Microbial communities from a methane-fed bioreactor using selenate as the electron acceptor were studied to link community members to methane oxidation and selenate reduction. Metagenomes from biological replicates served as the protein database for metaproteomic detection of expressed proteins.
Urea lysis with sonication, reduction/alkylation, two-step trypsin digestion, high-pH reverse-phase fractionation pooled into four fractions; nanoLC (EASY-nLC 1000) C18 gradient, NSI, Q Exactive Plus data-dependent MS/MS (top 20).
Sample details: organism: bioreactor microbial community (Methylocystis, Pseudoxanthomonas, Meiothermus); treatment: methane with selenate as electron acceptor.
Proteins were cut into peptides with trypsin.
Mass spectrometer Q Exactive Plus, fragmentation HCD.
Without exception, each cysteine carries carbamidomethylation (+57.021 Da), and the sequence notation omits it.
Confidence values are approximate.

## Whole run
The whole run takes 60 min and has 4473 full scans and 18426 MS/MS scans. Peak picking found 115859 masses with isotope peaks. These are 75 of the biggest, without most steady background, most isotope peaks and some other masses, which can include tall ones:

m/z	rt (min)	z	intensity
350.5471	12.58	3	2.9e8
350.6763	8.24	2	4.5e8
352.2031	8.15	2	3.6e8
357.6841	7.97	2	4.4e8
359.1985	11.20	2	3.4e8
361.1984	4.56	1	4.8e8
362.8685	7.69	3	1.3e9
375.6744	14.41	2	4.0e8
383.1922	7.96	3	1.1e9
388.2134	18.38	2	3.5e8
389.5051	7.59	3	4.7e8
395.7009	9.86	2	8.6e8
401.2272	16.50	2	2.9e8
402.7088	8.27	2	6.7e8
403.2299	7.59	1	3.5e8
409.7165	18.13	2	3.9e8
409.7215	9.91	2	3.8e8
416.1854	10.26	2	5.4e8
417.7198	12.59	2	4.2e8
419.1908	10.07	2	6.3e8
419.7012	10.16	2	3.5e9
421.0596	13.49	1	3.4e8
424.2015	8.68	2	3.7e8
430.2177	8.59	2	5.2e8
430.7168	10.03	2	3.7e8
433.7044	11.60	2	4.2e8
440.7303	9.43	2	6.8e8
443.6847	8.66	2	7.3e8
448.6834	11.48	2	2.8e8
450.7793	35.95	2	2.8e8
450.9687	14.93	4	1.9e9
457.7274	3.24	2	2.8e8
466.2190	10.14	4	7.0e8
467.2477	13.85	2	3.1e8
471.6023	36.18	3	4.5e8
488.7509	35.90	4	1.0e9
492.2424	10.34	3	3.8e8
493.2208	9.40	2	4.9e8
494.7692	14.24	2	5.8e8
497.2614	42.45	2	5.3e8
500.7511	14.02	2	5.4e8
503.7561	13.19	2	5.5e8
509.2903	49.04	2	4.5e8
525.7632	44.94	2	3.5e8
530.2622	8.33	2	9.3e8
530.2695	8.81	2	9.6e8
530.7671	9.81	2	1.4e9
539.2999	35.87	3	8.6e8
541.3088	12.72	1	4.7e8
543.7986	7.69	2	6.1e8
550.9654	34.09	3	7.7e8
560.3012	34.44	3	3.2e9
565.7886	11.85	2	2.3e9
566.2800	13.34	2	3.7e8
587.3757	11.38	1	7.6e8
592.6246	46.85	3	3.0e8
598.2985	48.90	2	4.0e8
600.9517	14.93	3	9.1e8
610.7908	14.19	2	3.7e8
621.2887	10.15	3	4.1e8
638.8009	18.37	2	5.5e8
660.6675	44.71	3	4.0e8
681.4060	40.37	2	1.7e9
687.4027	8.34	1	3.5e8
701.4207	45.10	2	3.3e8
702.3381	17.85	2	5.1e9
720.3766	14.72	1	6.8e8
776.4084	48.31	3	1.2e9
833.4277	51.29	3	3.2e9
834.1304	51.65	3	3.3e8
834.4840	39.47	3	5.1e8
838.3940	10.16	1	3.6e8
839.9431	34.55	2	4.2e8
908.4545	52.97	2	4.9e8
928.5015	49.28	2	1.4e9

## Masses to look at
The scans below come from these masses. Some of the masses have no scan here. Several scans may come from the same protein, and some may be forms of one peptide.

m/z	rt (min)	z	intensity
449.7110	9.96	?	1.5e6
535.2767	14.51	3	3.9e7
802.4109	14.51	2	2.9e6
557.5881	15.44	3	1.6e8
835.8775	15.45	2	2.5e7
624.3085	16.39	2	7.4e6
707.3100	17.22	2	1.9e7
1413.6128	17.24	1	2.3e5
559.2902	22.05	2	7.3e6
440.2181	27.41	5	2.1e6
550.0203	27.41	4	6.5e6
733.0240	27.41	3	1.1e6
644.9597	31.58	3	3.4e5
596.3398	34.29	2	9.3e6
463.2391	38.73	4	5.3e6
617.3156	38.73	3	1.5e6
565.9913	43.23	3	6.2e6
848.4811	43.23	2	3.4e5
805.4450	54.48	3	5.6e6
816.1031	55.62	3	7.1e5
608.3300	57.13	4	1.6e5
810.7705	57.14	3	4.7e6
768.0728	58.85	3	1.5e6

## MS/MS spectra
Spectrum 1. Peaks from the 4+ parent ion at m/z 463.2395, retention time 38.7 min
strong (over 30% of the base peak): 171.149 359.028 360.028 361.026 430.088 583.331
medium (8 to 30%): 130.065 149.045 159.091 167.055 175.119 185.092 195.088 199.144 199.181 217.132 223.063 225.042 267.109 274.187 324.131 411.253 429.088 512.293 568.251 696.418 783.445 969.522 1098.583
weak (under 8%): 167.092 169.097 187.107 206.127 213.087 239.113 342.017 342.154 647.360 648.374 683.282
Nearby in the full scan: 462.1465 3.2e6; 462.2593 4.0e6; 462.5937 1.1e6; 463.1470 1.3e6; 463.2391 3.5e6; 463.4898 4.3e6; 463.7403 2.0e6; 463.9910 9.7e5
Fragment ions:
y1+ +R: 175.119
y2+ +V: 274.187
y3++ +H: 206.127
y4+ +T: 512.293
y5+ +A: 583.331
y6+ +I: 696.418
y7+ +S: 783.445
y8+ +W: 969.522
b2+ +VV: 199.144
a2+: 171.149
internal GHE: 324.131
internal FGH: 342.154
internal PFGHE: 568.251
imm(W): 159.091
Best candidate: VVDPFGHEWSIATHVR
Confidence: near certain, 99%
Not ruled out: none in contention
Source protein: VOC family protein (EHO51_01675, A0A3G8M1M1, Methylocystis rosea)

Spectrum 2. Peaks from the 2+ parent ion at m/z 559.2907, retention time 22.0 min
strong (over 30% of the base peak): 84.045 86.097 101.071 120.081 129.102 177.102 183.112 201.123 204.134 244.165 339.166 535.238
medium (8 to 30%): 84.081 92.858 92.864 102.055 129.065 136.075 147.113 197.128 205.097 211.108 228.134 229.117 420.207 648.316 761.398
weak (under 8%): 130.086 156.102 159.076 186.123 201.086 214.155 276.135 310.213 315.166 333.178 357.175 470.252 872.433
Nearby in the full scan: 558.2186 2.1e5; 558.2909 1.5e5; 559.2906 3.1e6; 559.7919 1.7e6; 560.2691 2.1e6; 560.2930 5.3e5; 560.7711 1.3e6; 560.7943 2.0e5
Fragment ions:
y1+ +K: 147.113
y2+ +G: 204.134
y3+ +E: 333.178
y4+ +S: 420.207
y5+ +D: 535.238
y6+ +I: 648.316
y7+ +L: 761.398
b2+ +EV: 229.117
b3+ +Q: 357.175
b4+ +L: 470.252
y1-H2O+: 129.102
y1-NH3+: 130.086
y2-H2O+: 186.123
y3-H2O+: 315.166
y8-NH3+: 872.433
b2-H2O+: 211.108
b3-H2O+: 339.166
a1+: 102.055
a2+: 201.123
internal VQ: 228.134
imm(E-H2O): 84.045
imm(K-NH3): 84.081
imm(L/I): 86.097
imm(Q): 101.071
Best candidate: EVQLIDSEGK
Confidence: near certain, 99%
Not ruled out: none in contention
Source protein: Translation initiation factor IF-3 (infC, A0A9W6LS55, Methylocystis echinoides)

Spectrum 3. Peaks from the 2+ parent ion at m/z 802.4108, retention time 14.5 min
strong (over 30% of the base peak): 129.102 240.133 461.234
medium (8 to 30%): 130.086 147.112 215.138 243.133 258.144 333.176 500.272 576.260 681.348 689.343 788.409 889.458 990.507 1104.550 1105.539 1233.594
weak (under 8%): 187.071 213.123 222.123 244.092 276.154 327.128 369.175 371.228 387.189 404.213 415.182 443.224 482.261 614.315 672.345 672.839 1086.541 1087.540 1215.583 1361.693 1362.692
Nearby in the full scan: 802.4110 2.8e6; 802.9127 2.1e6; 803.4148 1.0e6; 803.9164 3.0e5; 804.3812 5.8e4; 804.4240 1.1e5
Fragment ions:
y1+ +K: 147.112
y8+: 788.409
y9+ +T: 889.458
y10+ +T: 990.507
y11+ +N: 1104.550
y12+ +E: 1233.594
y13+ +K: 1361.693
y13++: 681.348
b2+ +IE: 243.133
b3+ +K: 371.228
b4+ +E: 500.272
b5+ +N: 614.315
y1-H2O+: 129.102
y1-NH3+: 130.086
y11-H2O+: 1086.541
y12-H2O+: 1215.583
y13-H2O++: 672.345
y13-NH3++: 672.839
b4-H2O+: 482.261
a2+: 215.138
internal EK-H2O: 240.133
internal EN: 244.092
internal EK: 258.144
internal EKE-H2O: 369.175
internal EKE: 387.189
y13+ M+1: 1362.692
Best candidate: IEKENTTIIDGAGDK
Confidence: near certain, 99%
Not ruled out: none in contention
Source protein: a variant or close relative of Chaperonin GroEL (groL, A0ABX6EJM1, Methylocystis rosea)

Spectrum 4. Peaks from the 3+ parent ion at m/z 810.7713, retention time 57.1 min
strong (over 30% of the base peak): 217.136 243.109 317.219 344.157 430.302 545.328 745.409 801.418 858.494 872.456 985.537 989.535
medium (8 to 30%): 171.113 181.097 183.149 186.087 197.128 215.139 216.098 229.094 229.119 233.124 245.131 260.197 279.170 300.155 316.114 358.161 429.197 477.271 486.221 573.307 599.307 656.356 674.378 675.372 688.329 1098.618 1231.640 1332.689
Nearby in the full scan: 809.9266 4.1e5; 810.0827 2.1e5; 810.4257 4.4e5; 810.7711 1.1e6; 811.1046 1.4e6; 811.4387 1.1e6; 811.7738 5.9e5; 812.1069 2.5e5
Fragment ions:
y2+ +IK: 260.197
y3+ +G: 317.219
y4+ +L: 430.302
y5+ +D: 545.328
y6+ +E: 674.378
y7+ +A: 745.409
y8+ +I: 858.494
y9+ +M: 989.535
y12+ +GGQ: 1231.640
y13+ +T: 1332.689
b5+: 573.307
b6+ +D: 688.329
b7+ +I: 801.418
b8+ +A: 872.456
b9+ +I: 985.537
b10+ +L: 1098.618
y6-H2O+: 656.356
internal LG: 171.113
internal GQ: 186.087
internal LT-H2O: 197.128
internal LT: 215.139
internal TGG: 216.098
internal ML-CO: 217.136
internal DI: 229.119
internal GGQ: 243.109
internal ML: 245.131
internal DIA: 300.155
internal AED: 316.114
internal TGGQ: 344.157
internal LED: 358.161
internal EDIA: 429.197
Best candidate: KAMLEDIAILTGGQMIAEDLGIK
Confidence: near certain, 99%
Not ruled out: none in contention
Source protein: a variant or close relative of Chaperonin GroEL (groL, A0ABX6EJM1, Methylocystis rosea)

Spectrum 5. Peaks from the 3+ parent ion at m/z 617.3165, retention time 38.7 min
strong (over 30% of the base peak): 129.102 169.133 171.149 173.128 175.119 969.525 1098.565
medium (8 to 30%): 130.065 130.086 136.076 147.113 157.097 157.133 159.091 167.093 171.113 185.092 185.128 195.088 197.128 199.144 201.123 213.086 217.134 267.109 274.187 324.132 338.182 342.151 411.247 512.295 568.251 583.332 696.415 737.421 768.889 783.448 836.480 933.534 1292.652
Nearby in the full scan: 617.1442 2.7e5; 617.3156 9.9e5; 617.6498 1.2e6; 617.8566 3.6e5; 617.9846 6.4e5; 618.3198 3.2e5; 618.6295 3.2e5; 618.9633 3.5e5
The same neutral mass as scan 1, in a different charge state and at about the same time. Shared peaks include scan 1's b2+, y1+, y2+, y4+, y5+, y6+, y7+ and y8+.
Fragment ions:
y1+ +R: 175.119
y2+ +V: 274.187
y3+ +H: 411.247
y4+ +T: 512.295
y5+ +A: 583.332
y6+ +I: 696.415
y7+ +S: 783.448
y8+ +W: 969.525
y9+ +E: 1098.565
y11+ +GH: 1292.652
y13++ +PF: 768.889
b2+ +VV: 199.144
a2+: 171.149
internal IA-CO: 157.133
internal GH-CO: 167.093
internal SI-CO: 173.128
internal DP-CO: 185.092
internal IA: 185.128
internal GH: 195.088
internal SI: 201.123
internal DP: 213.086
internal HE: 267.109
internal GHE: 324.132
internal THV: 338.182
internal PFGHE: 568.251
imm(W): 159.091
Best candidate: VVDPFGHEWSIATHVR
Confidence: near certain, 99%
Not ruled out: none in contention
Source protein: VOC family protein (EHO51_01675, A0A3G8M1M1, Methylocystis rosea)

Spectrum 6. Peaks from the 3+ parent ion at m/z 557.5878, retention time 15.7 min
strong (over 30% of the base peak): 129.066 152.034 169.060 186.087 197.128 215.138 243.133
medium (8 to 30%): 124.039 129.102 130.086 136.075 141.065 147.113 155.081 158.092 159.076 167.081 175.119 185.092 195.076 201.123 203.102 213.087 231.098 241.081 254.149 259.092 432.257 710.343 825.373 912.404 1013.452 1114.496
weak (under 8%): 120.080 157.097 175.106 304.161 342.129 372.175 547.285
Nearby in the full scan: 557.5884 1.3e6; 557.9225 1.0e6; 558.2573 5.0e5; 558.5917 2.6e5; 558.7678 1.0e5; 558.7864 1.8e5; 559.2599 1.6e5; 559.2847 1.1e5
Fragment ions:
y1+ +K: 147.113
y3+ +RE: 432.257
y4+ +D: 547.285
y5+ +Y: 710.343
y6+ +D: 825.373
y7+ +S: 912.404
y8+ +T: 1013.452
y9+ +T: 1114.496
b2+ +GQ: 186.087
y1-H2O+: 129.102
y1-NH3+: 130.086
b2-NH3+: 169.060
a2+: 158.092
internal TT-CO: 175.106
internal TT-H2O: 185.092
internal TT: 203.102
internal ET-H2O: 213.087
internal IE-CO: 215.138
internal ET: 231.098
internal EE-H2O: 241.081
internal IE: 243.133
internal EE: 259.092
internal IEE: 372.175
imm(Y): 136.075
Best candidate: GQIEETTSDYDREK
Confidence: near certain, 99%
Not ruled out: none in contention
Source protein: Chaperonin GroEL (groL, A0ABX6EJM1, Methylocystis rosea)

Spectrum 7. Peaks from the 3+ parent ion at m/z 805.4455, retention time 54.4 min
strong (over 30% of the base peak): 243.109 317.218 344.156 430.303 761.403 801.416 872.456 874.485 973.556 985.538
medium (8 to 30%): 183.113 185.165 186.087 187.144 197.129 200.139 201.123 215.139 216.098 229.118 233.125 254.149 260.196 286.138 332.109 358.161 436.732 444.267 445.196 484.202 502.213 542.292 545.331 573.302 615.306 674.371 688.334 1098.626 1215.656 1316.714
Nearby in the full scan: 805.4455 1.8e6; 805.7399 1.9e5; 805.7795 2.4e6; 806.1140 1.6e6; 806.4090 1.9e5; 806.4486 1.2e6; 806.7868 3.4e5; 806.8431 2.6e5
Fragment ions:
y2+ +IK: 260.196
y3+ +G: 317.218
y4+ +L: 430.303
y5+ +D: 545.331
y6+ +E: 674.371
b2+ +KA: 200.139
b4+ +ML: 444.267
b5+ +E: 573.302
b6+ +D: 688.334
b7+ +I: 801.416
b8+ +A: 872.456
b8++: 436.732
b9+ +I: 985.538
b10+ +L: 1098.626
y10-NH3++: 542.292
b2-NH3+: 183.113
internal LT-CO: 187.144
internal LT-H2O: 197.129
internal DI-CO: 201.123
internal LT: 215.139
internal TGG: 216.098
internal DI: 229.118
internal DLG: 286.138
internal LED: 358.161
Best candidate: KAMLEDIAILTGGELIAEDLGIK isolated at M+1
Confidence: near certain, 99%
Not ruled out: none in contention
Source protein: Chaperonin GroEL (groL, A0ABX6EJM1, Methylocystis rosea)

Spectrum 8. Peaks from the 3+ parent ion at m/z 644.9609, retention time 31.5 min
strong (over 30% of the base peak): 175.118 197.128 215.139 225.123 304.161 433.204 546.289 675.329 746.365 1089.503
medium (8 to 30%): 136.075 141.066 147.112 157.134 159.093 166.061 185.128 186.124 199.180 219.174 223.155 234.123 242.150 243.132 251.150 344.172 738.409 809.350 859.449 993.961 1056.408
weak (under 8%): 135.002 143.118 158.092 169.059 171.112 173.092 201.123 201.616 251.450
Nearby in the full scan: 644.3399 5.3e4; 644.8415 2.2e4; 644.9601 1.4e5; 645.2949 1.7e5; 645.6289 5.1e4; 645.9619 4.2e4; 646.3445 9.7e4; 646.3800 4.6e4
Fragment ions:
y1+ +R: 175.118
y2+ +E: 304.161
y3+ +E: 433.204
y4+ +L: 546.289
y5+ +E: 675.329
y6+ +A: 746.365
y7+ +L: 859.449
y9+ +DD: 1089.503
b2+ +EL: 243.132
y1-NH3+: 158.092
b2-H2O+: 225.123
b10-H2O+: 1056.408
a2+: 215.139
internal LG-CO: 143.118
internal LA-CO: 157.134
internal LG: 171.112
internal LA: 185.128
internal GK: 186.124
Best candidate: ELGDEDGKDDLAELEER
Confidence: near certain, 99%
Not ruled out: none in contention
Source protein: Lon protease (lon, A0ABX6ELR3, Methylocystis rosea)

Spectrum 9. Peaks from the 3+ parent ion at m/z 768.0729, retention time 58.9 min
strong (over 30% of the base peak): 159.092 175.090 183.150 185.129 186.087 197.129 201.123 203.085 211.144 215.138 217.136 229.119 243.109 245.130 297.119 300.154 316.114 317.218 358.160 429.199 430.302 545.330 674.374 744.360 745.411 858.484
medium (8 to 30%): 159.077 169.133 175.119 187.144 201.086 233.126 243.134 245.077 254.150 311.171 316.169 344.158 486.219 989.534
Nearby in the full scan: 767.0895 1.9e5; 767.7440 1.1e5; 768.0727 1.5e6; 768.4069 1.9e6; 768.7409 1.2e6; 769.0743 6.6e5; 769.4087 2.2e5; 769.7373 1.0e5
Compared with scan 4, the neutral mass is about 128.10 Da lighter. Shared peaks include scan 4's y3+, y4+, y5+, y6+, y7+, y8+ and y9+. Shifted by that mass: scan 4's b8+ to 744.360 (b7+ here).
Fragment ions:
y3+ +GIK: 317.218
y4+ +L: 430.302
y5+ +D: 545.330
y6+ +E: 674.374
y7+ +A: 745.411
y8+ +I: 858.484
y9+ +M: 989.534
b2+ +AM: 203.085
b3+ +L: 316.169
b7+: 744.360
a2+: 175.090
internal GGQ: 243.109
internal DIA: 300.154
internal AED: 316.114
internal TGGQ: 344.158
internal LED: 358.160
internal EDIA: 429.199
Best candidate: AMLEDIAILTGGQMIAEDLGIK
Confidence: very likely, 90%
Not ruled out: none in contention
Source protein: a variant or close relative of Chaperonin GroEL (groL, A0ABX6EJM1, Methylocystis rosea)

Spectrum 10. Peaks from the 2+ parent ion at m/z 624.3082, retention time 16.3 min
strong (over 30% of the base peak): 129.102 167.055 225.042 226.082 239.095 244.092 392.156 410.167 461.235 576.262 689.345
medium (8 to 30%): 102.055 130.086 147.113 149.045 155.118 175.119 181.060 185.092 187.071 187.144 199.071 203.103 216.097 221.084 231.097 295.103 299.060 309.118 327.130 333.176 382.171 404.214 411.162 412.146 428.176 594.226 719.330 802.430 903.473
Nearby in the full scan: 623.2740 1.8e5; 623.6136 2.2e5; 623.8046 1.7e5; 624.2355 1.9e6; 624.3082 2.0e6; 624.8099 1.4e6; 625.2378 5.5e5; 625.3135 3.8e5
Fragment ions:
y1+ +K: 147.113
y3+ +GE: 333.176
y4+ +A: 404.214
y5+ +G: 461.235
y6+ +D: 576.262
y7+ +I: 689.345
y8+ +I: 802.430
y9+ +T: 903.473
b2+ +EN: 244.092
y1-H2O+: 129.102
y1-NH3+: 130.086
b2-H2O+: 226.082
b3-H2O+: 327.130
b4-H2O+: 428.176
a1+: 102.055
a2+: 216.097
internal TT-H2O: 185.092
internal GE: 187.071
internal TT: 203.103
Best candidate: ENTTIIDGAGEK
Confidence: near certain, 99%
Not ruled out: none in contention
Source protein: Chaperonin GroEL (groL, A0ABX6EJM1, Methylocystis rosea)

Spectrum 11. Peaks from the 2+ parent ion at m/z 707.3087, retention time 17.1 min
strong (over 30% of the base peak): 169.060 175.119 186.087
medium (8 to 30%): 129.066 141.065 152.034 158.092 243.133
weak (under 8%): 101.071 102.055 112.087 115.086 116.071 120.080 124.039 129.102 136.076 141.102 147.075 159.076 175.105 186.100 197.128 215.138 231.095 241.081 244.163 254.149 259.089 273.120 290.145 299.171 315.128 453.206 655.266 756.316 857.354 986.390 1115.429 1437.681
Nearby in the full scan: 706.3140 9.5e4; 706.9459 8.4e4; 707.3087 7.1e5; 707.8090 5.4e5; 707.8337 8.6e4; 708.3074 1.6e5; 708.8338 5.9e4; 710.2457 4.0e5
Relative to scan 6, this peptide measures about 257.14 Da lighter. Recurring here: that scan's b2+. Shifted by that mass: scan 6's y3+ to 175.119 (y1+ here), y4+ to 290.145 (y2+ here), y5+ to 453.206 (y3+ here), y7+ to 655.266 (y5+ here), y8+ to 756.316 (y6+ here).
Fragment ions:
y1+ +R: 175.119
y2+ +D: 290.145
y3+ +Y: 453.206
y5+ +SD: 655.266
y6+ +T: 756.316
y7+ +T: 857.354
y8+ +E: 986.390
y9+ +E: 1115.429
b2+ +GQ: 186.087
b3+ +I: 299.171
y2-NH3+: 273.120
b2-NH3+: 169.060
a2+: 158.092
internal IE-CO: 215.138
internal ET: 231.095
internal EE-H2O: 241.081
internal IE: 243.133
internal EE: 259.089
imm(Q): 101.071
imm(E): 102.055
imm(R-NH3): 112.087
imm(Y): 136.076
Best candidate: GQIEETTSDYDR
Confidence: near certain, 99%
Not ruled out: none in contention
Source protein: Chaperonin GroEL (groL, A0ABX6EJM1, Methylocystis rosea)

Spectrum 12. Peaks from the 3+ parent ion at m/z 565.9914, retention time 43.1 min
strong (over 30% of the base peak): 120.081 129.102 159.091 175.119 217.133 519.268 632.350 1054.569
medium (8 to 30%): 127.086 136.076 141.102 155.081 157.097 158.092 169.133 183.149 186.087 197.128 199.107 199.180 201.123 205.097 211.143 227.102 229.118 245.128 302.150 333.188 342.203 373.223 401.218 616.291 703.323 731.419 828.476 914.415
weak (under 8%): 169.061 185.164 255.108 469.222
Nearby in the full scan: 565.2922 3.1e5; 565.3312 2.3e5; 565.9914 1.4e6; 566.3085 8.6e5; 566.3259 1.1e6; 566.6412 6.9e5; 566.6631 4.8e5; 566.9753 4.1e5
Fragment ions:
y1+ +R: 175.119
y3+ +AS: 333.188
y4+ +W: 519.268
y5+ +L: 632.350
y6+ +V: 731.419
y7+ +P: 828.476
y9+ +PE: 1054.569
b2+ +LP: 211.143
y1-NH3+: 158.092
y2-NH3+: 245.128
a2+: 183.149
internal GV-CO: 129.102
internal GV: 157.097
internal PV-CO: 169.133
internal PV: 197.128
internal PE-CO: 199.107
internal FG: 205.097
internal PE: 227.102
internal PFG: 302.150
internal PFGV: 401.218
imm(F): 120.081
imm(W): 159.091
Best candidate: LPFGVKPEPVLWASR
Confidence: near certain, 99%
Not ruled out: none in contention
Source protein: Glucan biosynthesis protein D (mdoD, A0A9W6LSV8, Methylocystis echinoides)

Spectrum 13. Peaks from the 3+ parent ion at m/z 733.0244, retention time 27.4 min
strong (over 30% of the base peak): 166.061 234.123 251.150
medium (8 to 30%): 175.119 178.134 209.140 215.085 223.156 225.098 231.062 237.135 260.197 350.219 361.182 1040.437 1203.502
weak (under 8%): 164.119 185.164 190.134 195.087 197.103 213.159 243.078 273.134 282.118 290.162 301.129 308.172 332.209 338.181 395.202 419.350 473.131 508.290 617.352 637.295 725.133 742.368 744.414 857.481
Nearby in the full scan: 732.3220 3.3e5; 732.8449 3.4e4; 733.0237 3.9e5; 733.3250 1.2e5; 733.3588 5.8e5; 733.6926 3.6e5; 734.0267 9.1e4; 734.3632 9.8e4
Fragment ions:
y1+ +R: 175.119
y3+ +GE: 361.182
y5+ +FE: 637.295
y9+: 1040.437
y10+ +Y: 1203.502
b2+ +LH: 251.150
b3+ +V: 350.219
b7+: 744.414
b3-H2O+: 332.209
a2+: 223.156
internal VL-CO: 185.164
internal HG: 195.087
internal SH-CO: 197.103
internal HV-CO: 209.140
internal VL: 213.159
internal SH: 225.098
internal HV: 237.135
internal HY-CO: 273.134
internal SHG: 282.118
internal HY: 301.129
internal HGL: 308.172
internal LSH: 338.181
internal LSHG: 395.202
Best candidate: LHVLSHGLHYGSCVFEGER
Confidence: very likely, 90%
Not ruled out: none in contention
Source protein: Branched-chain-amino-acid aminotransferase (ilvE, A0A9W6GUX2, Methylocystis echinoides)

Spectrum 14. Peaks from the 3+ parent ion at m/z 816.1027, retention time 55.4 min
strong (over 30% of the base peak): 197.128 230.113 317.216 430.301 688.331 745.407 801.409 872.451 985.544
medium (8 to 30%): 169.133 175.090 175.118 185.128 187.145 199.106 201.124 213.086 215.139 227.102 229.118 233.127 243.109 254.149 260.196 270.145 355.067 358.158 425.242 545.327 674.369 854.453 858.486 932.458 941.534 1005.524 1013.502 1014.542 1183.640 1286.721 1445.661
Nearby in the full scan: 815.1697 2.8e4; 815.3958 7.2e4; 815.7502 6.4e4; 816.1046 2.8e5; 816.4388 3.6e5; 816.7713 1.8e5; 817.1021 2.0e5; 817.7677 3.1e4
Against scan 4, this peptide measures about 15.99 Da heavier. Recurring here: that scan's b8+, y2+, y3+, y4+, y5+, y6+, y7+ and y8+. Shifted by that mass: that scan's y9+ to 1005.524.
Fragment ions:
y2+ +IK: 260.196
y3+ +G: 317.216
y4+ +L: 430.301
y5+ +D: 545.327
y6+ +E: 674.369
y7+ +A: 745.407
y8+ +I: 858.486
y9+ +M[+15.9949]: 1005.524
b6+: 688.331
b7+ +I: 801.409
b8+ +A: 872.451
internal IA: 185.128
internal LT-CO: 187.145
internal LT-H2O: 197.128
internal DI-CO: 201.124
internal LT: 215.139
internal DI: 229.118
internal GGQ: 243.109
internal LED: 358.158
Best candidate: KAMLEDIAILTGGQM[+15.9949]IAEDLGIK
Confidence: near certain, 99%
Not ruled out: none in contention
Source protein: a variant or close relative of Chaperonin GroEL (groL, A0ABX6EJM1, Methylocystis rosea)

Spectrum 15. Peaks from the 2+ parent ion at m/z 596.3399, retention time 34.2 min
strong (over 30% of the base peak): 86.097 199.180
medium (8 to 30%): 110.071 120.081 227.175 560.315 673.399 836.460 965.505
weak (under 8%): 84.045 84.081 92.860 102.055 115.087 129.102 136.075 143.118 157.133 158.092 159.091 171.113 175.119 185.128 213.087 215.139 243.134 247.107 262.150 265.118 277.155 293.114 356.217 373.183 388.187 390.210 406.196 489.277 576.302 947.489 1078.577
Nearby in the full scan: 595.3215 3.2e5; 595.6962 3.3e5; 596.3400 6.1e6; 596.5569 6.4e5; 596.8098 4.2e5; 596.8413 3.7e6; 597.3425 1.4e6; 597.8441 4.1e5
Fragment ions:
y1+ +R: 175.119
y2+ +S: 262.150
y3+ +Q: 390.210
y4+ +V: 489.277
y5+ +A: 560.315
y6+ +L: 673.399
y7+ +Y: 836.460
y8+ +E: 965.505
b2+ +IL: 227.175
b3+ +E: 356.217
y1-NH3+: 158.092
y3-NH3+: 373.183
y8-H2O+: 947.489
a2+: 199.180
internal AV-CO: 143.118
internal LA-CO: 157.133
internal AV: 171.113
internal LA: 185.128
internal LE-CO: 215.139
internal LE: 243.134
internal EY-CO: 265.118
internal YL: 277.155
internal EY: 293.114
internal LEY-H2O: 388.187
internal LEY: 406.196
imm(E-H2O): 84.045
imm(L/I): 86.097
imm(E): 102.055
imm(Y): 136.075
Best candidate: ILEYLAVQSR
Confidence: near certain, 99%
Not ruled out: none in contention
Source protein: Lon protease (lon, A0ABX6ELR3, Methylocystis rosea)

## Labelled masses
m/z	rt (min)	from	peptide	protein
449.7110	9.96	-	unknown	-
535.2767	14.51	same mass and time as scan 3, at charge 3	IEKENTTIIDGAGDK	a variant or close relative of groL
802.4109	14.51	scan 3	IEKENTTIIDGAGDK	a variant or close relative of groL
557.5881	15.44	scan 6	GQIEETTSDYDREK	groL
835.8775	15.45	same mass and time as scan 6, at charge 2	GQIEETTSDYDREK	groL
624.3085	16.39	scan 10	ENTTIIDGAGEK	groL
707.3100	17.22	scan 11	GQIEETTSDYDR	groL
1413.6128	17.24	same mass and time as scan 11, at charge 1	GQIEETTSDYDR	groL
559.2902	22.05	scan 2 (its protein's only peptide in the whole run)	EVQLIDSEGK	infC (rests on one peptide)
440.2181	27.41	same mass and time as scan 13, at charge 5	LHVLSHGLHYGSCVFEGER	ilvE
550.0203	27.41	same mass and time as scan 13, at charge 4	LHVLSHGLHYGSCVFEGER	ilvE
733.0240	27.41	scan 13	LHVLSHGLHYGSCVFEGER	ilvE
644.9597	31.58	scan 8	ELGDEDGKDDLAELEER	lon
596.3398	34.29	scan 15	ILEYLAVQSR	lon
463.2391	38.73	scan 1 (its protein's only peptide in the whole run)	VVDPFGHEWSIATHVR	VOC family protein (A0A3G8M1M1) (rests on one peptide)
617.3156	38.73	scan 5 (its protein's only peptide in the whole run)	VVDPFGHEWSIATHVR	VOC family protein (A0A3G8M1M1) (rests on one peptide)
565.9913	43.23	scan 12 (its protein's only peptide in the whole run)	LPFGVKPEPVLWASR	mdoD (rests on one peptide)
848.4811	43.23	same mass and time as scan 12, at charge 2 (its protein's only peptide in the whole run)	LPFGVKPEPVLWASR	mdoD (rests on one peptide)
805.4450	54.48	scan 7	KAMLEDIAILTGGELIAEDLGIK isolated at M+1	groL
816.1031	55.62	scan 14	KAMLEDIAILTGGQM[+15.9949]IAEDLGIK	a variant or close relative of groL
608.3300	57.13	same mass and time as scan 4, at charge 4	KAMLEDIAILTGGQMIAEDLGIK	a variant or close relative of groL
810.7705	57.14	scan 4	KAMLEDIAILTGGQMIAEDLGIK	a variant or close relative of groL
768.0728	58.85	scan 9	AMLEDIAILTGGQMIAEDLGIK	a variant or close relative of groL

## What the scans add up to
- Scans 3, 4, 6, 7, 9, 10, 11 and 14: 7 peptides of Chaperonin GroEL (groL, A0ABX6EJM1, Methylocystis rosea) or of its close relatives.
- Scans 8 and 15: 2 peptides of Lon protease (lon, A0ABX6ELR3, Methylocystis rosea). These scans cover residues 246-262 and 339-348 of its 807 residues.